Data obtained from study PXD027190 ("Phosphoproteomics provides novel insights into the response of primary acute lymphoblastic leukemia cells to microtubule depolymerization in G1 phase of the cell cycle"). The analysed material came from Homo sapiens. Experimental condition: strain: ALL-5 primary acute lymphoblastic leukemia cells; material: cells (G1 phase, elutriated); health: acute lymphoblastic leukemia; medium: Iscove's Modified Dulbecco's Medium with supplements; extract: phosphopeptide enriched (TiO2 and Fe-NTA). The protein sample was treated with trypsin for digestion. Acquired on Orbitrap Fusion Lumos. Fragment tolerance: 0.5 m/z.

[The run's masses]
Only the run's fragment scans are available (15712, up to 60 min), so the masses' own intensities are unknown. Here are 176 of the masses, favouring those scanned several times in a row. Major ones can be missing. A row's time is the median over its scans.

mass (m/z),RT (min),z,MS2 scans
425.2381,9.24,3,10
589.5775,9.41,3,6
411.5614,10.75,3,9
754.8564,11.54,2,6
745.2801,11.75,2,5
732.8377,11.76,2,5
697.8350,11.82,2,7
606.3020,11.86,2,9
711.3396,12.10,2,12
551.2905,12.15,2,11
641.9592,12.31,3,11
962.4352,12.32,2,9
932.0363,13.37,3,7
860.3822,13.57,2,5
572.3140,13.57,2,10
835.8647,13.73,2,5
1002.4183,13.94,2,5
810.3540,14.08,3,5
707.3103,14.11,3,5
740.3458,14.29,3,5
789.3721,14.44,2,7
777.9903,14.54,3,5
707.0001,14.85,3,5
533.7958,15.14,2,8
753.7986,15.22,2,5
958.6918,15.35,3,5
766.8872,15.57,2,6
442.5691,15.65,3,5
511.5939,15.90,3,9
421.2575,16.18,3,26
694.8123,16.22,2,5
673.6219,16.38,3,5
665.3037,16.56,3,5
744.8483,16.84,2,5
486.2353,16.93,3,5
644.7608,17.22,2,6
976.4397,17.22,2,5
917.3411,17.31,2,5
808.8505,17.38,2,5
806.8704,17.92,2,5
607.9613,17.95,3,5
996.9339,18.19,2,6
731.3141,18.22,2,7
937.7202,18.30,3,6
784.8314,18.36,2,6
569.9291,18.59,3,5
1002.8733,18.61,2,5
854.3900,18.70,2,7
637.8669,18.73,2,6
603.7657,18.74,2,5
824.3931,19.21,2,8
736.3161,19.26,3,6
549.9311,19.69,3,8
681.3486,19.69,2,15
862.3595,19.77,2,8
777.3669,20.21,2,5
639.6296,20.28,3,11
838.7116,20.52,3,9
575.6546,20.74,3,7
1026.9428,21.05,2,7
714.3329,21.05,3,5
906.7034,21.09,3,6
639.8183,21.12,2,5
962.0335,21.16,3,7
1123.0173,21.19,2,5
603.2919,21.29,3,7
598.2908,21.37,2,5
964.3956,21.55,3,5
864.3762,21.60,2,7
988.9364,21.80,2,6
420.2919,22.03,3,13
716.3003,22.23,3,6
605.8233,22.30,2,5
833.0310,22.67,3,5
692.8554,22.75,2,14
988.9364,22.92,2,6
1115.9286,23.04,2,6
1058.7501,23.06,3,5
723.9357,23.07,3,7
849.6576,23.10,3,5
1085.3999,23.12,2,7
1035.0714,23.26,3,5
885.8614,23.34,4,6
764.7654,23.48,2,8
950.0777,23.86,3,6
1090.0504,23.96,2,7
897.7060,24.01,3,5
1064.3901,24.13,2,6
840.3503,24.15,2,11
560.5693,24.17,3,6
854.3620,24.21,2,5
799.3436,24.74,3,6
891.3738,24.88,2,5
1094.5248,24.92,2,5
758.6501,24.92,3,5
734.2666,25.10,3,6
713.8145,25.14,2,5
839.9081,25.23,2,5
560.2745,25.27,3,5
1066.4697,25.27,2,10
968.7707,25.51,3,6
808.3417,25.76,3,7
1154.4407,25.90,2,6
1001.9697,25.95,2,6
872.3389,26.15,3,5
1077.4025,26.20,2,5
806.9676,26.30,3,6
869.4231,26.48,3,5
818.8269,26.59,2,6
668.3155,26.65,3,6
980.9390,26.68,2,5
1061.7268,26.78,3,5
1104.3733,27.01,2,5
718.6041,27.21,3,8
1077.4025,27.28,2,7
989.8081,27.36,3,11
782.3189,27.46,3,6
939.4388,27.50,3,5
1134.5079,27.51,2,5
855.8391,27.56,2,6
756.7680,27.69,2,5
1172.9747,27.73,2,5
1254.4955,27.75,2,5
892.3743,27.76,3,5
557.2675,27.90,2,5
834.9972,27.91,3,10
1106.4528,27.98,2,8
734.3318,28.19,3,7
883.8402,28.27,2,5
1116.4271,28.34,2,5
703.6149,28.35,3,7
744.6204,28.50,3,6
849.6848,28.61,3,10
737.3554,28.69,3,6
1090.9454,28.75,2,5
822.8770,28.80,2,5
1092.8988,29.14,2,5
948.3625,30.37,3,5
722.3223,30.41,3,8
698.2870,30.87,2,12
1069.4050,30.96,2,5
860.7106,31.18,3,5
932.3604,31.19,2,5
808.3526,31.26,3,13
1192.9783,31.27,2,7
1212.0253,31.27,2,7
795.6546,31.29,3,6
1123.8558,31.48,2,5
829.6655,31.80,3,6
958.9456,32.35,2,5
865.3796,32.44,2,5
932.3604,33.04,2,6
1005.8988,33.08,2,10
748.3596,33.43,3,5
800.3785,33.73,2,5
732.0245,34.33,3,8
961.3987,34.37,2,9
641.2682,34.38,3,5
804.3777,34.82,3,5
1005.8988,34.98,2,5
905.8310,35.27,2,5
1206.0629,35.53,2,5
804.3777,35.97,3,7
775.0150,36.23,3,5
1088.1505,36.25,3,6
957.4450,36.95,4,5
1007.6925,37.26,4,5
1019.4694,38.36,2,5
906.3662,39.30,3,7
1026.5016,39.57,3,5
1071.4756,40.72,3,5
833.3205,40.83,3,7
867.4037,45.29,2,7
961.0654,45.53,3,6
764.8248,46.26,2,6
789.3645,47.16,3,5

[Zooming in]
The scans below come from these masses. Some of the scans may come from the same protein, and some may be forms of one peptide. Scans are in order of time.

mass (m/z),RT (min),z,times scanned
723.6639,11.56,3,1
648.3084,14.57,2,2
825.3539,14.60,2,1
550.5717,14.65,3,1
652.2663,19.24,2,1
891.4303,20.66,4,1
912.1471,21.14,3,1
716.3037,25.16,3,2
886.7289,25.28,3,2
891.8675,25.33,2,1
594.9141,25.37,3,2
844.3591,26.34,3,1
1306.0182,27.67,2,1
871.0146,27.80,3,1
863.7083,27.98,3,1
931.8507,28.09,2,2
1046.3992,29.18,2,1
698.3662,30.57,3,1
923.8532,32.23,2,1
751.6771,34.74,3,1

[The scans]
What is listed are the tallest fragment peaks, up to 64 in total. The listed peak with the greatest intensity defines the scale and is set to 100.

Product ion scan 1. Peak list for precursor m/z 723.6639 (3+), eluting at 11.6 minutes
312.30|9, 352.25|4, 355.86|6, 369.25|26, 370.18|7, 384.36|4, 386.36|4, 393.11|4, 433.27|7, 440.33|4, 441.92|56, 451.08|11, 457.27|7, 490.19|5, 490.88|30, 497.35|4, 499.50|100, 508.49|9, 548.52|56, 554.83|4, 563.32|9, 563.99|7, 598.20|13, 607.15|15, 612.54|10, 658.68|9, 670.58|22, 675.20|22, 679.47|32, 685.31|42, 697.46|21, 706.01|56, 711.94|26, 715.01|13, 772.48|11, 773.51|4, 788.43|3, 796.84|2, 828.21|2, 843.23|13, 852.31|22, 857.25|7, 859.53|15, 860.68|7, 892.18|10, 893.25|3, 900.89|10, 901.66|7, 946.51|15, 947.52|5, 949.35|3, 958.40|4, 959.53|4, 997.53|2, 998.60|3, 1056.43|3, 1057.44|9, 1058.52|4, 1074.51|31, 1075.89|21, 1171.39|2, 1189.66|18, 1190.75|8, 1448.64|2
Assigned peaks:
| m/z | ion |
|---|---|
| 369.25 | y3 |
| 497.35 | y4 |
| 598.20 | y5 |
| 685.31 | y6 |
| 772.48 | y7 |
| 859.53 | y8 |
| 946.51 | y9 |
| 1074.51 | y10 |
| 1189.66 | y11 |
| 1448.64 | y14 |
| 386.36 | b1 |
| 457.27 | b2 |
| 433.27 | b6^2+ |
| 490.88 | b7^2+ |
| 548.52 | b8^2+ |
| 612.54 | b9^2+ |
| 1057.44 | y10-NH3 |
| 440.33 | b2-NH3 |
| 312.30 | b4-H3PO4^2+ |
| 355.86 | b5-H3PO4^2+ |
| 384.36 | b6-H3PO4^2+ |
| 441.92 | b7-H3PO4^2+ |
| 997.53 | b8-H3PO4 |
| 499.50 | b8-H3PO4^2+ |
| 563.32 | b9-H3PO4^2+ |
| 607.15 | b10-H3PO4^2+ |
| 852.31 | b15-H3PO4^2+ |
| 892.18 | b15-H2O^2+ or y17^2+ |
| 900.89 | b15^2+ or b16-H3PO4^2+ |
| 370.18 | y3 isotope |
| 773.51 | y7 isotope |
| 860.68 | y8 isotope |
| 947.52 | y9 isotope |
| 1058.52 | y10-NH3 isotope |
| 1190.75 | y11 isotope |
Rank 1: [+229.1629]-RAPS[+79.9663]SGDDQSSSSTQPPR
Estimated confidence: high
Could also be: [+229.1629]-RAPSS[+79.9663]GDDQSSSSTQPPR [very low]
Positional isomers that this scan does not fully resolve.
Source protein: Chromatin remodeling regulator CECR2 (CECR2, Q9BXF3)

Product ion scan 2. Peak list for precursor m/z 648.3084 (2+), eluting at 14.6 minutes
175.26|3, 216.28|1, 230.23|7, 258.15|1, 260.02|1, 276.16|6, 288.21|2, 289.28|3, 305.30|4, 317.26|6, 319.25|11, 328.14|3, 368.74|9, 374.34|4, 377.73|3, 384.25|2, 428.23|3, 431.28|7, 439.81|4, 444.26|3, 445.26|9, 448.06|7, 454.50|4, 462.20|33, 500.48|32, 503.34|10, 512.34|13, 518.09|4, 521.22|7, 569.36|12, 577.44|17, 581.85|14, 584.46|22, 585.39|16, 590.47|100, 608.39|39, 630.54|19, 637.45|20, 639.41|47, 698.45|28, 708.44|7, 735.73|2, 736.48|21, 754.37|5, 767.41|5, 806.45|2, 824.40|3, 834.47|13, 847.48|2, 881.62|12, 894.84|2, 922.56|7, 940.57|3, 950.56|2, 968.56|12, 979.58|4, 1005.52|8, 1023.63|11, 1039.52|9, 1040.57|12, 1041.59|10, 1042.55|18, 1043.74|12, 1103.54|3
Assigned peaks:
| m/z | ion |
|---|---|
| 175.26 | y1 |
| 276.16 | y2 |
| 462.20 | y3 |
| 698.45 | y5 |
| 979.58 | y8 |
| 317.26 | b1 |
| 374.34 | b2 |
| 431.28 | b3 |
| 834.47 | b6 |
| 444.26 | y3-H2O |
| 445.26 | y3-NH3 |
| 767.41 | y6-H3PO4 |
| 847.48 | y6-H2O |
| 824.40 | y7-H3PO4 |
| 881.62 | y8-H3PO4 |
| 500.48 | b4-H3PO4 |
| 637.45 | b5-H3PO4 |
| 319.25 | b5-H3PO4^2+ |
| 736.48 | b6-H3PO4 |
| 1023.63 | b8-H3PO4 |
| 1103.54 | b8-H2O |
| 512.34 | b8-H3PO4^2+ |
| 289.28 | a1 |
| 806.45 | a6 |
| 639.41 | prec-H2O^2+ |
Rank 1: [+229.1629]-SGGS[+79.9663]HVWTR
Estimated confidence: very high
Source protein: Chromatin remodeling regulator CECR2 (CECR2, Q9BXF3)

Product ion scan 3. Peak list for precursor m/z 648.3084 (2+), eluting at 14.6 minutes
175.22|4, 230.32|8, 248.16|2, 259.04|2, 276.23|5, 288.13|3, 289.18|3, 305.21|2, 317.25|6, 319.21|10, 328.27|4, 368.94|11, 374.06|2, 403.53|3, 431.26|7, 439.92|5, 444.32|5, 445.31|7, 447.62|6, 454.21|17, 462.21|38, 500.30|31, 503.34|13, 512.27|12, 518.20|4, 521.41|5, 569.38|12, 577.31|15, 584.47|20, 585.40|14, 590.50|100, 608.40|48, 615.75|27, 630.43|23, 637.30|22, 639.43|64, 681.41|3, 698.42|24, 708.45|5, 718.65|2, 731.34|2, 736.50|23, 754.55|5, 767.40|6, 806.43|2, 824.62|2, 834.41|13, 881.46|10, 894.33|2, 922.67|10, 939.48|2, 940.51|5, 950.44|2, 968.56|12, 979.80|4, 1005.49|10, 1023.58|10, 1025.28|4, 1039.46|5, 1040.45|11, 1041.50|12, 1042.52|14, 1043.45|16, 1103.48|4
The same precursor as scan 2 and at about the same time. Shared peaks include scan 2's b1, b3, b6, y1, y2, y3 and y5.
Assigned peaks:
| m/z | ion |
|---|---|
| 175.22 | y1 |
| 276.23 | y2 |
| 462.21 | y3 |
| 698.42 | y5 |
| 317.25 | b1 |
| 431.26 | b3 |
| 834.41 | b6 |
| 444.32 | y3-H2O |
| 445.31 | y3-NH3 |
| 681.41 | y5-NH3 |
| 767.40 | y6-H3PO4 |
| 824.62 | y7-H3PO4 |
| 881.46 | y8-H3PO4 |
| 500.30 | b4-H3PO4 |
| 637.30 | b5-H3PO4 |
| 319.21 | b5-H3PO4^2+ |
| 736.50 | b6-H3PO4 |
| 368.94 | b6-H3PO4^2+ |
| 1023.58 | b8-H3PO4 |
| 1103.48 | b8-H2O |
| 512.27 | b8-H3PO4^2+ |
| 289.18 | a1 |
| 922.67 | y7 or b7-H3PO4 |
| 639.43 | prec-H2O^2+ |
Rank 1: [+229.1629]-SGGS[+79.9663]HVWTR
Estimated confidence: very high
Source protein: Chromatin remodeling regulator CECR2 (CECR2, Q9BXF3)

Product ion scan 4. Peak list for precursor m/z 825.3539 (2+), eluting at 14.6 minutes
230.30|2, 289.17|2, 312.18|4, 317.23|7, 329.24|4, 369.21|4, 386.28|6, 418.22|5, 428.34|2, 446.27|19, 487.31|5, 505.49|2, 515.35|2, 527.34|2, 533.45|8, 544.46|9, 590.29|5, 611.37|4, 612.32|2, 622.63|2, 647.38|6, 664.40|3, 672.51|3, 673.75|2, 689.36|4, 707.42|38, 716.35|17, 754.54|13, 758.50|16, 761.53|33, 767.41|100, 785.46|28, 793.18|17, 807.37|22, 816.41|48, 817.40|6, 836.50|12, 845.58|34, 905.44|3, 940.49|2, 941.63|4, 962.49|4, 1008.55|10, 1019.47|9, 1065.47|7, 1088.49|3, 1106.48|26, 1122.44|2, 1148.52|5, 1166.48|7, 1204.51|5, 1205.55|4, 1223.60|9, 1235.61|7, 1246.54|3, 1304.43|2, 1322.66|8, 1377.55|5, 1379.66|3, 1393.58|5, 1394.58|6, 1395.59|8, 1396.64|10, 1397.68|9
Assigned peaks:
| m/z | ion |
|---|---|
| 329.24 | y3 |
| 386.28 | y4 |
| 487.31 | y5 |
| 544.46 | y6 |
| 707.42 | y7 |
| 836.50 | y8 |
| 1204.51 | y12 |
| 317.23 | b1 |
| 446.27 | b2 |
| 533.45 | b3 |
| 590.29 | b4 |
| 647.38 | b5 |
| 1106.48 | b8 |
| 312.18 | y3-NH3 |
| 369.21 | y4-NH3 |
| 527.34 | y6-NH3 |
| 689.36 | y7-H2O |
| 905.44 | y9-H3PO4 |
| 962.49 | y10-H3PO4 |
| 1019.47 | y11-H3PO4 |
| 1235.61 | y13-H3PO4 |
| 428.34 | b2-H2O |
| 515.35 | b3-H2O |
| 716.35 | b6-H3PO4 |
| 845.58 | b7-H3PO4 |
| 1008.55 | b8-H3PO4 |
| 1088.49 | b8-H2O |
| 1065.47 | b9-H3PO4 |
| 1166.48 | b10-H3PO4 |
| 1246.54 | b10-H2O |
| 1223.60 | b11-H3PO4 |
| 1377.55 | b13-H3PO4 |
| 505.49 | a3 |
| 816.41 | prec-H2O^2+ |
| 1205.55 | y12 isotope |
Rank 1: [+229.1629]-SESGGS[+79.9663]EYGTGPGR
Estimated confidence: very high
Source protein: Chromodomain-helicase-DNA-binding protein 3 (CHD3, Q12873)

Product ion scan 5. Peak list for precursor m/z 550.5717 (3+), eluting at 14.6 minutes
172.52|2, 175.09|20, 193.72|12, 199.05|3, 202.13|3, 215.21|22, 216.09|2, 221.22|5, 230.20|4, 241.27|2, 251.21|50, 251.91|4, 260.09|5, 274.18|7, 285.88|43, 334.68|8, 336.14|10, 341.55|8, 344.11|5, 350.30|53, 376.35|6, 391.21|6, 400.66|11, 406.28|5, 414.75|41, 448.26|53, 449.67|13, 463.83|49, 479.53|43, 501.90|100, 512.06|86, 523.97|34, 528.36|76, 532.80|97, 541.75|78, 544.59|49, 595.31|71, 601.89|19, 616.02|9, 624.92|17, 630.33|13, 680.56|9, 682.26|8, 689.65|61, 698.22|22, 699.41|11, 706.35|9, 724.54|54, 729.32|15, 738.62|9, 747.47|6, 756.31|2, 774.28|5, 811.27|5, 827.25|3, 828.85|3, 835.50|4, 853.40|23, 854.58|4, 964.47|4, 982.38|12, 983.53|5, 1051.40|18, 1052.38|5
Assigned peaks:
| m/z | ion |
|---|---|
| 175.09 | y1 |
| 391.21 | y3 |
| 448.26 | y4 |
| 595.31 | y5 |
| 853.40 | y7 |
| 982.38 | y8 |
| 193.72 | b1^2+ |
| 251.21 | b2^2+ |
| 334.68 | b3^2+ |
| 463.83 | b5^2+ |
| 528.36 | b6^2+ |
| 601.89 | b7^2+ |
| 630.33 | b8^2+ |
| 738.62 | b10^2+ |
| 706.35 | y6-H2O |
| 964.47 | y8-H2O |
| 1051.40 | y9-H3PO4 |
| 285.88 | b3-H3PO4^2+ |
| 350.30 | b4-H3PO4^2+ |
| 414.75 | b5-H3PO4^2+ |
| 479.53 | b6-H3PO4^2+ |
| 624.92 | b9-H3PO4^2+ |
| 689.65 | b10-H3PO4^2+ |
| 729.32 | b10-H2O^2+ |
| 544.59 | prec-H2O^3+ |
| 854.58 | y7 isotope |
| 983.53 | y8 isotope |
| 1052.38 | y9-H3PO4 isotope |
Rank 1: [+229.1629]-RDS[+79.9663]EEEFGSER
Estimated confidence: very high
Source protein: Chromodomain-helicase-DNA-binding protein 3 (CHD3, Q12873)

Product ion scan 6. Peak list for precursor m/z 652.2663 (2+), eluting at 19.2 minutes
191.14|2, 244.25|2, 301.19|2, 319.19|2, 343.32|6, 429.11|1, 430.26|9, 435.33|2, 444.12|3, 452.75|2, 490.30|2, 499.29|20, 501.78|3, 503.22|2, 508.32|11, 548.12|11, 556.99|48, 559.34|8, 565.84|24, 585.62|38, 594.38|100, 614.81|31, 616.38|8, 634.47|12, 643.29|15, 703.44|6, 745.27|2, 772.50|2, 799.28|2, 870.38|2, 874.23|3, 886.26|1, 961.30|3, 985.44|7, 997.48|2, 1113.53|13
Assigned peaks:
| m/z | ion |
|---|---|
| 191.14 | y2 |
| 319.19 | y3 |
| 745.27 | y7 |
| 874.23 | y8 |
| 961.30 | y9 |
| 343.32 | b1 |
| 430.26 | b2 |
| 559.34 | b3 |
| 616.38 | b4 |
| 703.44 | b5 |
| 870.38 | b6 |
| 985.44 | b7 |
| 1113.53 | b8 |
| 503.22 | y5-H3PO4 |
| 772.50 | b6-H3PO4 |
| 643.29 | prec-H2O^2+ |
Rank 1: [+229.1629]-LSEGSS[+79.9663]DQDG
Estimated confidence: high
Could also be: [+229.1629]-LSEGS[+79.9663]SDQDG [very low]
Positional isomers that this scan does not fully resolve.
Source protein: Patatin-like phospholipase domain-containing protein 7 (PNPLA7, Q6ZV29)

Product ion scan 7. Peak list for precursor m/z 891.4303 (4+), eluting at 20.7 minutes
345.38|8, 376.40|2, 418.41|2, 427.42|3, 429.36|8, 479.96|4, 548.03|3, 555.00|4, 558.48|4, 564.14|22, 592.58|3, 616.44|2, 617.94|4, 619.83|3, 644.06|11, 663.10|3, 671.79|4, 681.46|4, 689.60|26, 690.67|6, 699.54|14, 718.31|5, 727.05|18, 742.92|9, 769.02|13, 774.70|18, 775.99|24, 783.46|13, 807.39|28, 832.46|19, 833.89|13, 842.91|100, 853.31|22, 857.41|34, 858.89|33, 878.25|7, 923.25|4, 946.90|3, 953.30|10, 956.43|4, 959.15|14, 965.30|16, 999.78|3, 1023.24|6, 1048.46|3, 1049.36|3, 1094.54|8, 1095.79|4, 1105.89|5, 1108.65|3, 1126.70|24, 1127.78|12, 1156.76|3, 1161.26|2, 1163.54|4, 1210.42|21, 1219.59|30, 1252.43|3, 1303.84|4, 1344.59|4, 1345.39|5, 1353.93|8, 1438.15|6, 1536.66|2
Assigned peaks:
| m/z | ion |
|---|---|
| 376.40 | y1 |
| 592.58 | y3 |
| 689.60 | y4 |
| 345.38 | y4^2+ |
| 857.41 | y6 |
| 429.36 | y6^2+ |
| 479.96 | y7^2+ |
| 1126.70 | y9 |
| 564.14 | y9^2+ |
| 742.92 | y10^2+ |
| 965.30 | y14^2+ |
| 644.06 | y14^3+ |
| 1105.89 | y16^2+ |
| 418.41 | b2 |
| 616.44 | b4 |
| 1094.54 | b8 |
| 1252.43 | b10 |
| 1108.65 | y9-H2O |
| 999.78 | y15-H3PO4^2+ |
| 1163.54 | b9-H2O |
| 1536.66 | b13-H3PO4 |
| 769.02 | b13-H3PO4^2+ |
| 699.54 | b5-H3PO4 or y15^3+ |
| 690.67 | y4 isotope |
| 1127.78 | y9 isotope |
Rank 1: [+229.1629]-TSPTT[+79.9663]PEASATNS[+79.9663]PC[+57.0215]TSK[+229.1629]PATPAPSEK[+229.1629]
Estimated confidence: low
Could also be: [+229.1629]-TS[+79.9663]PTTPEASATNS[+79.9663]PC[+57.0215]TSK[+229.1629]PATPAPSEK[+229.1629] [very low]; [+229.1629]-TSPTT[+79.9663]PEAS[+79.9663]ATNSPC[+57.0215]TSK[+229.1629]PATPAPSEK[+229.1629] [very low]; [+229.1629]-TSPTT[+79.9663]PEASATNSPC[+57.0215]TS[+79.9663]K[+229.1629]PATPAPSEK[+229.1629] [very low]
Positional isomers that this scan does not fully resolve.
Source protein: Chromodomain-helicase-DNA-binding protein 3 (CHD3, Q12873), if the peptide is right

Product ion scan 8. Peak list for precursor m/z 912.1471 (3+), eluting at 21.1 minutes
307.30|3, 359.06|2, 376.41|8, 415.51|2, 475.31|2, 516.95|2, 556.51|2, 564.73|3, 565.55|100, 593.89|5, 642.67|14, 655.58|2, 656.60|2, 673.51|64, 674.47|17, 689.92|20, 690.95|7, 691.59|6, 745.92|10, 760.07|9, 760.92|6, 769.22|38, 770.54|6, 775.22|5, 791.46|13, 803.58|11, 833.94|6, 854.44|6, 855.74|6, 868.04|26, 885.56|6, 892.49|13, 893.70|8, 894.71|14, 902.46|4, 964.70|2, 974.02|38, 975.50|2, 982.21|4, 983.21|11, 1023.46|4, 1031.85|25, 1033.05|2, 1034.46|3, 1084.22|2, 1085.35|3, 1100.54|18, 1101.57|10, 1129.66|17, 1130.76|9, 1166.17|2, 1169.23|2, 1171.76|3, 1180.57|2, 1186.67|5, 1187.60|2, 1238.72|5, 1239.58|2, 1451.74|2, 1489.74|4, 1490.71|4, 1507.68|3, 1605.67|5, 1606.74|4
Assigned peaks:
| m/z | ion |
|---|---|
| 376.41 | y1 |
| 475.31 | y2 |
| 673.51 | y4 |
| 902.46 | y6 |
| 1100.54 | y8 |
| 1451.74 | y11 |
| 775.22 | y12^2+ |
| 1605.67 | y13 |
| 803.58 | y13^2+ |
| 1129.66 | b6 |
| 565.55 | b6^2+ |
| 1186.67 | b7 |
| 593.89 | b7^2+ |
| 642.67 | b8^2+ |
| 974.02 | b14^2+ |
| 1031.85 | b15^2+ |
| 770.54 | y5-H2O |
| 885.56 | y6-NH3 |
| 1507.68 | y13-H3PO4 |
| 769.22 | b11-H3PO4^2+ |
| 868.04 | b13-H3PO4^2+ |
| 674.47 | y4 isotope |
| 1101.57 | y8 isotope |
| 1187.60 | b7 isotope |
| 1606.74 | y13 isotope |
Rank 1: [+229.1629]-K[+229.1629]ELQGDGPPSS[+79.9663]PTNDPTVK[+229.1629]
Estimated confidence: high
Could also be: [+229.1629]-K[+229.1629]ELQGDGPPS[+79.9663]SPTNDPTVK[+229.1629] [very low]
Positional isomers that this scan does not fully resolve.
Source protein: Chromodomain-helicase-DNA-binding protein 3 (CHD3, Q12873)

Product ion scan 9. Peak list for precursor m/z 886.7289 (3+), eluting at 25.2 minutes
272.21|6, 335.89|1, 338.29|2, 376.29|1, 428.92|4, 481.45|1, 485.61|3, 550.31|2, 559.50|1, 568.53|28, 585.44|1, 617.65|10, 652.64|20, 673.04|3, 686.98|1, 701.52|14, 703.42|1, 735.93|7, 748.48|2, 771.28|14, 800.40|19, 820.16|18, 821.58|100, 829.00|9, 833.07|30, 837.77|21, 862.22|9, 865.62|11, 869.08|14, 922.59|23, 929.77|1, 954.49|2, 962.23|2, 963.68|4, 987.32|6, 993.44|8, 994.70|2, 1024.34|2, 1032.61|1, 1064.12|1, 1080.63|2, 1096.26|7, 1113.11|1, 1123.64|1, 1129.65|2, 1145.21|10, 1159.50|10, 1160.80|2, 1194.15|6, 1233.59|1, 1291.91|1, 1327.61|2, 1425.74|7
Assigned peaks:
| m/z | ion |
|---|---|
| 272.21 | y2 |
| 428.92 | y7^2+ |
| 485.61 | y8^2+ |
| 1233.59 | y10 |
| 617.65 | y10^2+ |
| 701.52 | y12^2+ |
| 869.08 | y15^2+ |
| 922.59 | b6 |
| 993.44 | b7 |
| 1425.74 | b11 |
| 568.53 | y10-H3PO4^2+ |
| 735.93 | y13-H3PO4^2+ |
| 820.16 | y15-H3PO4^2+ |
| 1159.50 | b9-H3PO4 |
| 1327.61 | b11-H3PO4 |
| 1024.34 | b17-H3PO4^2+ |
| 1145.21 | b19-H3PO4^2+ |
| 652.64 | y12-H3PO4^2+ or y11^2+ |
Rank 1: [+229.1629]-M[+15.9949]ETEADAPS[+79.9663]PAPS[+79.9663]LGERLEPR
Estimated confidence: very high
Source protein: Chromodomain-helicase-DNA-binding protein 3 (CHD3, Q12873)

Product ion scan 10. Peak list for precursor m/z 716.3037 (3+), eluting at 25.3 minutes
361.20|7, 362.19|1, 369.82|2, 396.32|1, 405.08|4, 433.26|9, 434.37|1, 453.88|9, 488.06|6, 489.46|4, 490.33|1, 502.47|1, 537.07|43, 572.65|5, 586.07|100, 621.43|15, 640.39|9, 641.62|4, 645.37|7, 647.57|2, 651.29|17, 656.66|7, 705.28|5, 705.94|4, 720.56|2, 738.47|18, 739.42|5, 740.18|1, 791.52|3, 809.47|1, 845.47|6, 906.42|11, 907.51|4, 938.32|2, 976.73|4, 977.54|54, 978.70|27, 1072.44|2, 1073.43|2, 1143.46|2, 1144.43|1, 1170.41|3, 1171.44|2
Assigned peaks:
| m/z | ion |
|---|---|
| 738.47 | y6 |
| 369.82 | y6^2+ |
| 453.88 | y8^2+ |
| 1073.43 | y9 |
| 1170.41 | y10 |
| 586.07 | y10^2+ |
| 791.52 | b5 |
| 977.54 | b7 |
| 640.39 | y6-H3PO4 |
| 1072.44 | y10-H3PO4 |
| 621.43 | y11^2+ or b9^2+ |
| 906.42 | y8 or b6 |
| 739.42 | y6 isotope |
| 978.70 | b7 isotope |
| 1171.44 | y10 isotope |
Rank 1: [+229.1629]-METEADAPS[+79.9663]PAPS[+79.9663]LGER
Estimated confidence: very high
Source protein: Chromodomain-helicase-DNA-binding protein 3 (CHD3, Q12873)

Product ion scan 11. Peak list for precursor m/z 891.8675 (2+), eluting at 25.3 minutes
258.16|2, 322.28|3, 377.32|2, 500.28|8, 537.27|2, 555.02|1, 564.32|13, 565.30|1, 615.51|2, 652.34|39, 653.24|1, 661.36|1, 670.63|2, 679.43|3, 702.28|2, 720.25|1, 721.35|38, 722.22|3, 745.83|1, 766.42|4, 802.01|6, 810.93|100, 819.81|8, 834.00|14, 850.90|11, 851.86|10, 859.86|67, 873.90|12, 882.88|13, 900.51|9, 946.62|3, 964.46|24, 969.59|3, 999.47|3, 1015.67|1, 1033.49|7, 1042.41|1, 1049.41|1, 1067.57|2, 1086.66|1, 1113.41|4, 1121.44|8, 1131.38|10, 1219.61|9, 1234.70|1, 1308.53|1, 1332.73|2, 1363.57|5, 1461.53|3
Assigned peaks:
| m/z | ion |
|---|---|
| 322.28 | y2 |
| 564.32 | y4 |
| 679.43 | y5 |
| 766.42 | y6 |
| 964.46 | y8 |
| 1131.38 | y9 |
| 377.32 | b1 |
| 537.27 | b2 |
| 652.34 | b3 |
| 1219.61 | b8 |
| 1461.53 | b10 |
| 661.36 | y5-H2O |
| 1033.49 | y9-H3PO4 |
| 1113.41 | y9-H2O |
| 1308.53 | y11-H3PO4 |
| 721.35 | b4-H3PO4 |
| 999.47 | b6-H2O |
| 1121.44 | b8-H3PO4 |
| 1234.70 | b9-H3PO4 |
| 1363.57 | b10-H3PO4 |
| 882.88 | prec-H2O^2+ |
| 565.30 | y4 isotope |
| 653.24 | b3 isotope |
| 722.22 | b4-H3PO4 isotope |
Rank 1: [+229.1629]-FC[+57.0215]DS[+79.9663]PTSDLEM[+15.9949]R
Estimated confidence: very high
Source protein: Zinc finger protein 609 (ZNF609, O15014)

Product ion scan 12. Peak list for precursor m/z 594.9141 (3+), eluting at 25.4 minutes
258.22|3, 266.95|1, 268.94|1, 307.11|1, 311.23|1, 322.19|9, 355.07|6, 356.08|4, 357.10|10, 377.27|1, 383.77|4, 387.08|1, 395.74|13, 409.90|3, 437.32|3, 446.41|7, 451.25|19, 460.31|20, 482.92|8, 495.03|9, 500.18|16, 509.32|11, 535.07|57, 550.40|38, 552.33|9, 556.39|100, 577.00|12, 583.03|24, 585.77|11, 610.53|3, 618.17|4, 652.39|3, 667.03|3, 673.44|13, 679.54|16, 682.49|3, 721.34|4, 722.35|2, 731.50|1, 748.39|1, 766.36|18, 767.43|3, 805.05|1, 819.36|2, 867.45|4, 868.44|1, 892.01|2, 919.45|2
Same neutral mass as scan 11, in a different charge state and at about the same time. The peaks in common include that scan's b1, b3, y2, y5 and y6.
Assigned peaks:
| m/z | ion |
|---|---|
| 322.19 | y2 |
| 451.25 | y3 |
| 679.54 | y5 |
| 766.36 | y6 |
| 383.77 | y6^2+ |
| 867.45 | y7 |
| 482.92 | y8^2+ |
| 377.27 | b1 |
| 652.39 | b3 |
| 819.36 | b4 |
| 667.03 | b9^2+ |
| 721.34 | b4-H3PO4 |
| 919.45 | b6-H3PO4 |
| 460.31 | b6-H3PO4^2+ |
| 500.18 | b6-H2O^2+ |
| 682.49 | b10-H3PO4^2+ |
| 509.32 | a2 or b6^2+ |
| 722.35 | b4-H3PO4 isotope |
| 767.43 | y6 isotope |
| 868.44 | y7 isotope |
Rank 1: [+229.1629]-FC[+57.0215]DS[+79.9663]PTSDLEM[+15.9949]R
Estimated confidence: very high
Source protein: Zinc finger protein 609 (ZNF609, O15014)

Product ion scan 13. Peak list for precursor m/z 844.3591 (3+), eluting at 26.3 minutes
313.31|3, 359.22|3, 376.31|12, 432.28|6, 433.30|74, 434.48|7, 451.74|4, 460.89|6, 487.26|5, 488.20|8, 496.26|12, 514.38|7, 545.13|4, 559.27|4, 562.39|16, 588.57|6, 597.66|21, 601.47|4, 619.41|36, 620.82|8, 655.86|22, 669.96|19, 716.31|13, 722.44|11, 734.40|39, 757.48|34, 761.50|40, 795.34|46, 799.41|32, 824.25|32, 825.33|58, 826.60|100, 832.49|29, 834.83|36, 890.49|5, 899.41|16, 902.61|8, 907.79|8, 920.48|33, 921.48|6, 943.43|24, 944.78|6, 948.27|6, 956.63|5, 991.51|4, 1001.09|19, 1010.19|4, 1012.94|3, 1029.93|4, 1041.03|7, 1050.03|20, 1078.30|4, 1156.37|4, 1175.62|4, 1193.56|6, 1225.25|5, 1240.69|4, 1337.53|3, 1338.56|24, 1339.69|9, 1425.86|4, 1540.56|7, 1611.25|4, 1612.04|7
Assigned peaks:
| m/z | ion |
|---|---|
| 376.31 | y1 |
| 433.30 | y2 |
| 562.39 | y3 |
| 619.41 | y4 |
| 734.40 | y5 |
| 432.28 | y6^2+ |
| 920.48 | y7 |
| 460.89 | y7^2+ |
| 991.51 | y8 |
| 496.26 | y8^2+ |
| 1193.56 | y10 |
| 597.66 | y10^2+ |
| 943.43 | b6 |
| 1338.56 | b9 |
| 669.96 | b9^2+ |
| 1540.56 | b11 |
| 834.83 | b13^2+ |
| 899.41 | b14^2+ |
| 1050.03 | b17^2+ |
| 601.47 | y4-H2O |
| 716.31 | y5-H2O |
| 1175.62 | y10-H2O |
| 514.38 | b3-H3PO4 |
| 1240.69 | b9-H3PO4 |
| 620.82 | b9-H3PO4^2+ |
| 757.48 | b12-H3PO4^2+ |
| 890.49 | b14-H2O^2+ |
| 907.79 | b15-H3PO4^2+ |
| 1001.09 | b17-H3PO4^2+ |
| 1041.03 | b17-H2O^2+ |
| 434.48 | y2 isotope |
| 921.48 | y7 isotope |
| 1339.69 | b9 isotope |
Rank 1: [+229.1629]-TNS[+79.9663]PAYS[+79.9663]DISDAGEDGEGK[+229.1629]
Estimated confidence: moderate
Could also be: [+229.1629]-TNS[+79.9663]PAY[+79.9663]SDISDAGEDGEGK[+229.1629] [very low]; [+229.1629]-T[+79.9663]NSPAYS[+79.9663]DISDAGEDGEGK[+229.1629] [very low]
Positional isomers that this scan does not fully resolve.
Source protein: Zinc finger protein 609 (ZNF609, O15014)

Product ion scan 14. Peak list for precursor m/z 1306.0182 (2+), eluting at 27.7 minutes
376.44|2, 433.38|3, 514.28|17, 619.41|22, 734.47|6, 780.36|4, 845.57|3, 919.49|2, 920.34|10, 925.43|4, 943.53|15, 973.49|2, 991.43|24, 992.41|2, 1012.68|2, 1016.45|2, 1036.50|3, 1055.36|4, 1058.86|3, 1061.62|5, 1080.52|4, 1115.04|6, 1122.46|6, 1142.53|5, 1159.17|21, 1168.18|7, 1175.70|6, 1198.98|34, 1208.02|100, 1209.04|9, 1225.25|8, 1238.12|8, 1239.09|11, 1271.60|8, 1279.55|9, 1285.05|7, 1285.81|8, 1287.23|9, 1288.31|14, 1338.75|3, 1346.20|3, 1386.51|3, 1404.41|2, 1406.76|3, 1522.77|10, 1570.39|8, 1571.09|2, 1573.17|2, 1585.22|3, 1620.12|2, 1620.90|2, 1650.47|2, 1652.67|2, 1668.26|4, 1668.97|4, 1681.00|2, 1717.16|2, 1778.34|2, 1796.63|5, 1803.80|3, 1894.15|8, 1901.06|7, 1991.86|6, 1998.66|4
Assigned peaks:
| m/z | ion |
|---|---|
| 376.44 | y1 |
| 433.38 | y2 |
| 619.41 | y4 |
| 734.47 | y5 |
| 920.34 | y7 |
| 991.43 | y8 |
| 1386.51 | y11 |
| 780.36 | b5 |
| 943.53 | b6 |
| 1225.25 | b8 |
| 1338.75 | b9 |
| 973.49 | y8-H2O |
| 1175.70 | y10-H3PO4 |
| 514.28 | b3-H3PO4 |
| 845.57 | b6-H3PO4 |
| 925.43 | b6-H2O |
| 1012.68 | b7-H3PO4 |
| 1522.77 | b11-H3PO4 |
| 992.41 | y8 isotope |
Rank 1: [+229.1629]-TNS[+79.9663]PAYS[+79.9663]DIS[+79.9663]DAGEDGEGK[+229.1629]
Estimated confidence: high
Could also be: [+229.1629]-TNS[+79.9663]PAY[+79.9663]SDIS[+79.9663]DAGEDGEGK[+229.1629] [very low]; [+229.1629]-T[+79.9663]NSPAYS[+79.9663]DIS[+79.9663]DAGEDGEGK[+229.1629] [very low]
Positional isomers that this scan does not fully resolve.
Source protein: Zinc finger protein 609 (ZNF609, O15014)

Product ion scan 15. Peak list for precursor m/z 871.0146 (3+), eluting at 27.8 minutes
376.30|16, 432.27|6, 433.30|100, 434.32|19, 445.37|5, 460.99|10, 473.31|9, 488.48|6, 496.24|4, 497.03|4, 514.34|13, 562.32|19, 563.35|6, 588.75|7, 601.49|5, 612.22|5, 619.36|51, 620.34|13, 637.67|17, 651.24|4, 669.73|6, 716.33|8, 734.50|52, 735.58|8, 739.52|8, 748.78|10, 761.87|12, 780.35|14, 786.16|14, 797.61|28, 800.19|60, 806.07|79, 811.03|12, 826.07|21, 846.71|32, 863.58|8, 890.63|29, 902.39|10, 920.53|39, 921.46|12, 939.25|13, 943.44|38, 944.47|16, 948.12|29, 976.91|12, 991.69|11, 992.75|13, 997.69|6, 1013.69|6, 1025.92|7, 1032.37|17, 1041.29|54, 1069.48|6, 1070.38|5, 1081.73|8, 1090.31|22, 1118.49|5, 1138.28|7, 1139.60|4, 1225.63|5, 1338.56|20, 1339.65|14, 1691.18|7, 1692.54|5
The same neutral mass as scan 14, in a different charge state and at about the same time. Recurring here: that scan's b6, b8, b9, y1, y2, y4, y5 and y7.
Assigned peaks:
| m/z | ion |
|---|---|
| 376.30 | y1 |
| 433.30 | y2 |
| 562.32 | y3 |
| 619.36 | y4 |
| 734.50 | y5 |
| 863.58 | y6 |
| 432.27 | y6^2+ |
| 920.53 | y7 |
| 460.99 | y7^2+ |
| 496.24 | y8^2+ |
| 637.67 | y10^2+ |
| 445.37 | b2 |
| 612.22 | b3 |
| 780.35 | b5 |
| 943.44 | b6 |
| 1225.63 | b8 |
| 1338.56 | b9 |
| 669.73 | b9^2+ |
| 811.03 | b11^2+ |
| 846.71 | b12^2+ |
| 939.25 | b14^2+ |
| 1090.31 | b17^2+ |
| 1118.49 | b18^2+ |
| 601.49 | y4-H2O |
| 716.33 | y5-H2O |
| 902.39 | y7-H2O |
| 588.75 | y10-H3PO4^2+ |
| 786.16 | y13-H3PO4^2+ |
| 514.34 | b3-H3PO4 |
| 761.87 | b11-H3PO4^2+ |
| 797.61 | b12-H3PO4^2+ |
| 890.63 | b14-H3PO4^2+ |
| 948.12 | b15-H3PO4^2+ |
| 1041.29 | b17-H3PO4^2+ |
| 1069.48 | b18-H3PO4^2+ |
| 826.07 | b13-H3PO4^2+ or y13-H2O^2+ |
| 991.69 | y16-H2O^2+ or y8 |
| 434.32 | y2 isotope |
| 563.35 | y3 isotope |
| 620.34 | y4 isotope |
| 735.58 | y5 isotope |
| 921.46 | y7 isotope |
| 944.47 | b6 isotope |
| 1339.65 | b9 isotope |
Rank 1: [+229.1629]-TNS[+79.9663]PAYS[+79.9663]DIS[+79.9663]DAGEDGEGK[+229.1629]
Estimated confidence: moderate
Could also be: [+229.1629]-TNS[+79.9663]PAY[+79.9663]SDIS[+79.9663]DAGEDGEGK[+229.1629] [very low]; [+229.1629]-T[+79.9663]NSPAYS[+79.9663]DIS[+79.9663]DAGEDGEGK[+229.1629] [very low]
Positional isomers that this scan does not fully resolve.
Source protein: Zinc finger protein 609 (ZNF609, O15014)

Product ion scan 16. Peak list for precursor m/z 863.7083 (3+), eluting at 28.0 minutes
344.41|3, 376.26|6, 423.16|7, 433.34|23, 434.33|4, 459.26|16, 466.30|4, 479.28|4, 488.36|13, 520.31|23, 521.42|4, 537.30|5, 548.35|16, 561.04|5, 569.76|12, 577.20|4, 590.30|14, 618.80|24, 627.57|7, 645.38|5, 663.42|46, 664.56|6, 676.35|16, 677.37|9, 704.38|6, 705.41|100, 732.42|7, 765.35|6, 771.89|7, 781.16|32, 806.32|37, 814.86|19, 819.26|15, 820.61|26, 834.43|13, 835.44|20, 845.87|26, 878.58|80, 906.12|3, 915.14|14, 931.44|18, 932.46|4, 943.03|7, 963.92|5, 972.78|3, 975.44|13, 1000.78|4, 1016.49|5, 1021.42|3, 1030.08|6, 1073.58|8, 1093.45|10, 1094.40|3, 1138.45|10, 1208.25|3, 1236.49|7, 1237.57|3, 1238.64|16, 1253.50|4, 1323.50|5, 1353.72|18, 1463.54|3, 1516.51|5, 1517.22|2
Assigned peaks:
| m/z | ion |
|---|---|
| 376.26 | y1 |
| 433.34 | y2 |
| 548.35 | y3 |
| 663.42 | y4 |
| 1016.49 | y7 |
| 1073.58 | y8 |
| 537.30 | y8^2+ |
| 1236.49 | y9 |
| 618.80 | y9^2+ |
| 676.35 | y10^2+ |
| 878.58 | y14^2+ |
| 943.03 | y15^2+ |
| 459.26 | b2 |
| 590.30 | b3 |
| 705.41 | b4 |
| 834.43 | b5 |
| 931.44 | b6 |
| 1238.64 | b9 |
| 1353.72 | b10 |
| 963.92 | b15^2+ |
| 1021.42 | b16^2+ |
| 645.38 | y4-H2O |
| 975.44 | y8-H3PO4 |
| 488.36 | y8-H3PO4^2+ |
| 569.76 | y9-H3PO4^2+ |
| 1253.50 | y10-H3PO4 |
| 627.57 | y10-H3PO4^2+ |
| 732.42 | y12-H3PO4^2+ |
| 915.14 | b15-H3PO4^2+ |
| 1030.08 | b17-H3PO4^2+ |
| 806.32 | a5 |
| 781.16 | y13-H3PO4^2+ or y12^2+ |
| 434.33 | y2 isotope |
| 664.56 | y4 isotope |
| 932.46 | b6 isotope |
| 1237.57 | y9 isotope |
Rank 1: [+229.1629]-NDMDEPPPLDYGS[+79.9663]GEDDGK[+229.1629]
Estimated confidence: very high
Source protein: Chromodomain-helicase-DNA-binding protein 3 (CHD3, Q12873)

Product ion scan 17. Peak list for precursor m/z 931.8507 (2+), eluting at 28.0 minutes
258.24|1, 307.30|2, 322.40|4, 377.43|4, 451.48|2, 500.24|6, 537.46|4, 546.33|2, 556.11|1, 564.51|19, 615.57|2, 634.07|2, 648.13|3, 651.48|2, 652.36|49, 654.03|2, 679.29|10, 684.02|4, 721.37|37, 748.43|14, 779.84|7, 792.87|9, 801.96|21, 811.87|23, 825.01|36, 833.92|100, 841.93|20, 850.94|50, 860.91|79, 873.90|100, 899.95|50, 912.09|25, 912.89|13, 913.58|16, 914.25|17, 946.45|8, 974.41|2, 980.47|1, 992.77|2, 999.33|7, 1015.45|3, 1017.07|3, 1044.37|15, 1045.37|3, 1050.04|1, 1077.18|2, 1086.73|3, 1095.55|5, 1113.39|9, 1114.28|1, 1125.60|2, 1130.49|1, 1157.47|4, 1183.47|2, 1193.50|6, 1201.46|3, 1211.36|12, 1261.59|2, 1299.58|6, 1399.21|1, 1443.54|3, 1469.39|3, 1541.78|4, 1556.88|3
Against scan 11, this peptide measures about 79.97 Da heavier. Shared peaks include scan 11's b3 and y5. Shifted by that mass: that scan's b8 to 1299.58, y8 to 1044.37, y9 to 1211.36.
Assigned peaks:
| m/z | ion |
|---|---|
| 679.29 | y5 |
| 1044.37 | y8 |
| 1211.36 | y9 |
| 652.36 | b3 |
| 1299.58 | b8 |
| 748.43 | y6-H3PO4 |
| 946.45 | y8-H3PO4 |
| 1113.39 | y9-H3PO4 |
| 1193.50 | y9-H2O |
| 1469.39 | y11-NH3 |
| 721.37 | b4-H3PO4 |
| 999.33 | b6-H2O |
| 1201.46 | b8-H3PO4 |
| 1443.54 | b10-H3PO4 |
| 1045.37 | y8 isotope |
| 1114.28 | y9-H3PO4 isotope |
Rank 1: [+229.1629]-FC[+57.0215]DS[+79.9663]PTS[+79.9663]DLEM[+15.9949]R
Estimated confidence: moderate
Could also be: [+229.1629]-FC[+57.0215]DS[+79.9663]PT[+79.9663]SDLEM[+15.9949]R [very low]
Positional isomers that this scan does not fully resolve.
Source protein: Zinc finger protein 609 (ZNF609, O15014)

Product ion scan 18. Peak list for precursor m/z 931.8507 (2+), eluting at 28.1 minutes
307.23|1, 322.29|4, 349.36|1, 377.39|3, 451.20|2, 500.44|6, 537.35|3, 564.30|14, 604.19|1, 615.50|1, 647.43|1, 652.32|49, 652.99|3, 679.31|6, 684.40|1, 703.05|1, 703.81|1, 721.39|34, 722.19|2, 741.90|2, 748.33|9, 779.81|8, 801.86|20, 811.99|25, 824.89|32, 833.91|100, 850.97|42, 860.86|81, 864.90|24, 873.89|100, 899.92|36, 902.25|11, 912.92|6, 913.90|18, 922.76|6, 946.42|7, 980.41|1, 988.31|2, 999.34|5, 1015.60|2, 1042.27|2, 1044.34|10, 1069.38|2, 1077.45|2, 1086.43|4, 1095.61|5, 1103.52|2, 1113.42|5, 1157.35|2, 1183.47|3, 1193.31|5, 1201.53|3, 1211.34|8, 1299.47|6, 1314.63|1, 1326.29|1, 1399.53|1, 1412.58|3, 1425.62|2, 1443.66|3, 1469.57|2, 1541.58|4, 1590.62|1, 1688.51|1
Against scan 12, this peptide measures about 79.97 Da heavier. Recurring here: scan 12's b1, b3, y2, y3 and y5.
Assigned peaks:
| m/z | ion |
|---|---|
| 322.29 | y2 |
| 451.20 | y3 |
| 564.30 | y4 |
| 679.31 | y5 |
| 1044.34 | y8 |
| 1211.34 | y9 |
| 377.39 | b1 |
| 537.35 | b2 |
| 652.32 | b3 |
| 1299.47 | b8 |
| 1412.58 | b9 |
| 1541.58 | b10 |
| 748.33 | y6-H3PO4 |
| 946.42 | y8-H3PO4 |
| 1113.42 | y9-H3PO4 |
| 1193.31 | y9-H2O |
| 721.39 | b4-H3PO4 |
| 999.34 | b6-H2O |
| 1086.43 | b7-H3PO4 |
| 1201.53 | b8-H3PO4 |
| 1314.63 | b9-H3PO4 |
| 1443.66 | b10-H3PO4 |
| 1590.62 | b11-H3PO4 |
| 922.76 | prec-H2O^2+ |
| 722.19 | b4-H3PO4 isotope |
Rank 1: [+229.1629]-FC[+57.0215]DS[+79.9663]PTS[+79.9663]DLEM[+15.9949]R
Estimated confidence: low
Could also be: [+229.1629]-FC[+57.0215]DS[+79.9663]PT[+79.9663]SDLEM[+15.9949]R [very low]
Positional isomers that this scan does not fully resolve.
Source protein: Zinc finger protein 609 (ZNF609, O15014)

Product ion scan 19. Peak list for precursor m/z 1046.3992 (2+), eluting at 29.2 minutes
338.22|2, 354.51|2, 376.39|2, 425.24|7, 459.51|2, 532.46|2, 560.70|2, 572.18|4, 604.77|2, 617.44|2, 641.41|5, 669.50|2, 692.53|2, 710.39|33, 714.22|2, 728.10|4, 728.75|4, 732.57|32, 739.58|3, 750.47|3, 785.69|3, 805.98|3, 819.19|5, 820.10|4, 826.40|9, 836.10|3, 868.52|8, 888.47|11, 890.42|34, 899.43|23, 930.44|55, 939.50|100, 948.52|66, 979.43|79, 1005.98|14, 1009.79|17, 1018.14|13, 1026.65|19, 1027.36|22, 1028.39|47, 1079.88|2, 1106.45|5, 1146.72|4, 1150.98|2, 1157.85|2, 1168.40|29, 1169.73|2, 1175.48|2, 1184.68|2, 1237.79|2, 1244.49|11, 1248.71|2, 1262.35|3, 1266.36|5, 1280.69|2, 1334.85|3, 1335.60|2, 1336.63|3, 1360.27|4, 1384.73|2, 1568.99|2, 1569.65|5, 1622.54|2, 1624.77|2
Assigned peaks: no ion series assigned
Rank 1: not identified

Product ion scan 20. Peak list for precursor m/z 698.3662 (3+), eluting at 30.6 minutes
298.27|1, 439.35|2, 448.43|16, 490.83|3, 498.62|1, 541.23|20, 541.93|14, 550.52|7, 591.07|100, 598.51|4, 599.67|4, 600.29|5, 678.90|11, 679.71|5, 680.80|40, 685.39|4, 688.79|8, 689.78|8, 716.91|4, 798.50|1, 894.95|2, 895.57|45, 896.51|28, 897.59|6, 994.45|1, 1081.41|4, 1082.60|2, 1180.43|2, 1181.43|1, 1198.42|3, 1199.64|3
Assigned peaks:
| m/z | ion |
|---|---|
| 598.51 | y5 |
| 685.39 | y6 |
| 798.50 | y7 |
| 895.57 | y8 |
| 448.43 | y8^2+ |
| 688.79 | y12^2+ |
| 550.52 | b8^2+ |
| 1198.42 | b9 |
| 1081.41 | b8-H2O |
| 541.23 | b8-H2O^2+ |
| 591.07 | b9-H2O^2+ |
| 896.51 | y8 isotope |
| 1082.60 | b8-H2O isotope |
Rank 1: [+229.1629]-SDSQAS[+79.9663]LTVPLSPQVVR
Estimated confidence: moderate
Could also be: [+229.1629]-SDS[+79.9663]QASLTVPLSPQVVR [very low]; [+229.1629]-S[+79.9663]DSQASLTVPLSPQVVR [very low]
Positional isomers that this scan does not fully resolve.
Source protein: Guanine nucleotide exchange protein SMCR8 (SMCR8, Q8TEV9)

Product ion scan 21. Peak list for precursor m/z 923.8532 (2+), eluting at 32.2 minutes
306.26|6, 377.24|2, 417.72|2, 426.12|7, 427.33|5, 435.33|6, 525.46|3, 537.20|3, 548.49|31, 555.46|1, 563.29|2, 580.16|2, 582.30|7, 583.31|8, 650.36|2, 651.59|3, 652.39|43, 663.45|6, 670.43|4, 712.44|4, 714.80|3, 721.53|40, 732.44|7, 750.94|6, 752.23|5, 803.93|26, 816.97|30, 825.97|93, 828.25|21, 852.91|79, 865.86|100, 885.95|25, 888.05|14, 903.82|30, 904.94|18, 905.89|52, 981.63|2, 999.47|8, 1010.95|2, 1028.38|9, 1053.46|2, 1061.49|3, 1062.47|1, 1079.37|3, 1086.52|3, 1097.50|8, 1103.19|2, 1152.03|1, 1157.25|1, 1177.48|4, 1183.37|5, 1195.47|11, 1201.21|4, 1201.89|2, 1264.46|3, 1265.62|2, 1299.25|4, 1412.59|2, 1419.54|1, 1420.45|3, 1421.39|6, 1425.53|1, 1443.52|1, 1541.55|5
Relative to scan 11, this peptide measures about 63.97 Da heavier. The peaks in common include that scan's b3. Shifted by that mass: scan 11's y8 to 1028.38, y9 to 1195.47.
Assigned peaks:
| m/z | ion |
|---|---|
| 306.26 | y2 |
| 435.33 | y3 |
| 548.49 | y4 |
| 663.45 | y5 |
| 1028.38 | y8 |
| 1195.47 | y9 |
| 652.39 | b3 |
| 1412.59 | b9 |
| 1541.55 | b10 |
| 732.44 | y6-H3PO4 |
| 1097.50 | y9-H3PO4 |
| 1177.48 | y9-H2O |
| 721.53 | b4-H3PO4 |
| 999.47 | b6-H2O |
| 1086.52 | b7-H3PO4 |
Rank 1: [+229.1629]-FC[+57.0215]DS[+79.9663]PTS[+79.9663]DLEMR
Estimated confidence: moderate
Could also be: [+229.1629]-FC[+57.0215]DS[+79.9663]PT[+79.9663]SDLEMR [very low]
Positional isomers that this scan does not fully resolve.
Source protein: Zinc finger protein 609 (ZNF609, O15014)

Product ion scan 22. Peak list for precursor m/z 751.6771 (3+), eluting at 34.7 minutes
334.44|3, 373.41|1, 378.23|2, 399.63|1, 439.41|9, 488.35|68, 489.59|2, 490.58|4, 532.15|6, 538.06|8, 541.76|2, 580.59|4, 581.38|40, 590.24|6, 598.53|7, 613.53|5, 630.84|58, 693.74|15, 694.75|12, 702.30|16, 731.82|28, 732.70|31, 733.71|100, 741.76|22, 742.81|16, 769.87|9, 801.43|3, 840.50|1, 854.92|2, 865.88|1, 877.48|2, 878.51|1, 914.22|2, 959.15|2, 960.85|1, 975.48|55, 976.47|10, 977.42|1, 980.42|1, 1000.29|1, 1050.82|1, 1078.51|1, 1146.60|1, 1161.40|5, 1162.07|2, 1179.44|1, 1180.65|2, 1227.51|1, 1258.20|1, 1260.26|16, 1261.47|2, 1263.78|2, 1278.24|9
Assigned peaks:
| m/z | ion |
|---|---|
| 598.53 | y5 |
| 975.48 | y8 |
| 488.35 | y8^2+ |
| 538.06 | y9^2+ |
| 1179.44 | b8 |
| 590.24 | b8^2+ |
| 1278.24 | b9 |
| 334.44 | y6-H3PO4^2+ |
| 877.48 | y8-H3PO4 |
| 439.41 | y8-H3PO4^2+ |
| 980.42 | b7-H3PO4 |
| 1161.40 | b8-H2O |
| 630.84 | b9-H2O^2+ |
| 581.38 | b8-H2O^2+ or y5-NH3 |
| 976.47 | y8 isotope |
Rank 1: [+229.1629]-S[+79.9663]DSQAS[+79.9663]LTVPLS[+79.9663]PQVVR
Estimated confidence: very low
Could also be: [+229.1629]-SDS[+79.9663]QAS[+79.9663]LTVPLS[+79.9663]PQVVR [very low]; [+229.1629]-S[+79.9663]DS[+79.9663]QASLTVPLS[+79.9663]PQVVR [very low]
Positional isomers that this scan does not fully resolve.
Source protein: Guanine nucleotide exchange protein SMCR8 (SMCR8, Q8TEV9)

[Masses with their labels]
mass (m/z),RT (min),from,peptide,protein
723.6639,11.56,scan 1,[+229.1629]-RAPS[+79.9663]SGDDQSSSSTQPPR (site uncertain),CECR2
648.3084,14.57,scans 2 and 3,[+229.1629]-SGGS[+79.9663]HVWTR,CECR2
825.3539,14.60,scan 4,[+229.1629]-SESGGS[+79.9663]EYGTGPGR,CHD3
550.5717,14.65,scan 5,[+229.1629]-RDS[+79.9663]EEEFGSER,CHD3
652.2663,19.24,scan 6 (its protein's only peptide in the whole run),[+229.1629]-LSEGSS[+79.9663]DQDG (site uncertain),PNPLA7 (rests on one peptide)
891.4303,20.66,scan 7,[+229.1629]-TSPTT[+79.9663]PEASATNS[+79.9663]PC[+57.0215]TSK[+229.1629]PATPAPSEK[+229.1629] (uncertain),"CHD3, if the peptide is right"
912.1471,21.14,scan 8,[+229.1629]-K[+229.1629]ELQGDGPPSS[+79.9663]PTNDPTVK[+229.1629] (site uncertain),CHD3
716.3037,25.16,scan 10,[+229.1629]-METEADAPS[+79.9663]PAPS[+79.9663]LGER,CHD3
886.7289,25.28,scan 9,[+229.1629]-M[+15.9949]ETEADAPS[+79.9663]PAPS[+79.9663]LGERLEPR,CHD3
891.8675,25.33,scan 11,[+229.1629]-FC[+57.0215]DS[+79.9663]PTSDLEM[+15.9949]R,ZNF609
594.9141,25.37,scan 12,[+229.1629]-FC[+57.0215]DS[+79.9663]PTSDLEM[+15.9949]R,ZNF609
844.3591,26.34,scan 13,[+229.1629]-TNS[+79.9663]PAYS[+79.9663]DISDAGEDGEGK[+229.1629] (site uncertain),ZNF609
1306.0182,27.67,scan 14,[+229.1629]-TNS[+79.9663]PAYS[+79.9663]DIS[+79.9663]DAGEDGEGK[+229.1629] (site uncertain),ZNF609
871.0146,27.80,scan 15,[+229.1629]-TNS[+79.9663]PAYS[+79.9663]DIS[+79.9663]DAGEDGEGK[+229.1629] (site uncertain),ZNF609
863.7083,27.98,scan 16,[+229.1629]-NDMDEPPPLDYGS[+79.9663]GEDDGK[+229.1629],CHD3
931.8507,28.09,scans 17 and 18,[+229.1629]-FC[+57.0215]DS[+79.9663]PTS[+79.9663]DLEM[+15.9949]R (site uncertain),ZNF609
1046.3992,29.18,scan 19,unlabelled,-
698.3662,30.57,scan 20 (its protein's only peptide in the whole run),[+229.1629]-SDSQAS[+79.9663]LTVPLSPQVVR (site uncertain),SMCR8 (rests on one peptide)
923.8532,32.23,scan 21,[+229.1629]-FC[+57.0215]DS[+79.9663]PTS[+79.9663]DLEMR (site uncertain),ZNF609
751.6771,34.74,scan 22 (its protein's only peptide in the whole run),[+229.1629]-S[+79.9663]DSQAS[+79.9663]LTVPLS[+79.9663]PQVVR (site uncertain),SMCR8 (rests on one peptide)

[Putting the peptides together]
- Scans 1, 2 and 3: 2 peptides of Chromatin remodeling regulator CECR2 (CECR2, Q9BXF3). These scans cover residues 568-576 and 602-619 of its 1484 residues.
- Scans 4, 5, 8, 9, 10 and 16: 6 peptides of Chromodomain-helicase-DNA-binding protein 3 (CHD3, Q12873). These scans cover residues 71-81, 88-101, 585-603, 703-721 and 1593-1613 of its 2000 residues. Scan 7 may belong here too.
- Scans 11, 12, 13, 14, 15, 17, 18 and 21: 2 peptides of Zinc finger protein 609 (ZNF609, O15014). These scans cover residues 355-366 and 840-858 of its 1411 residues.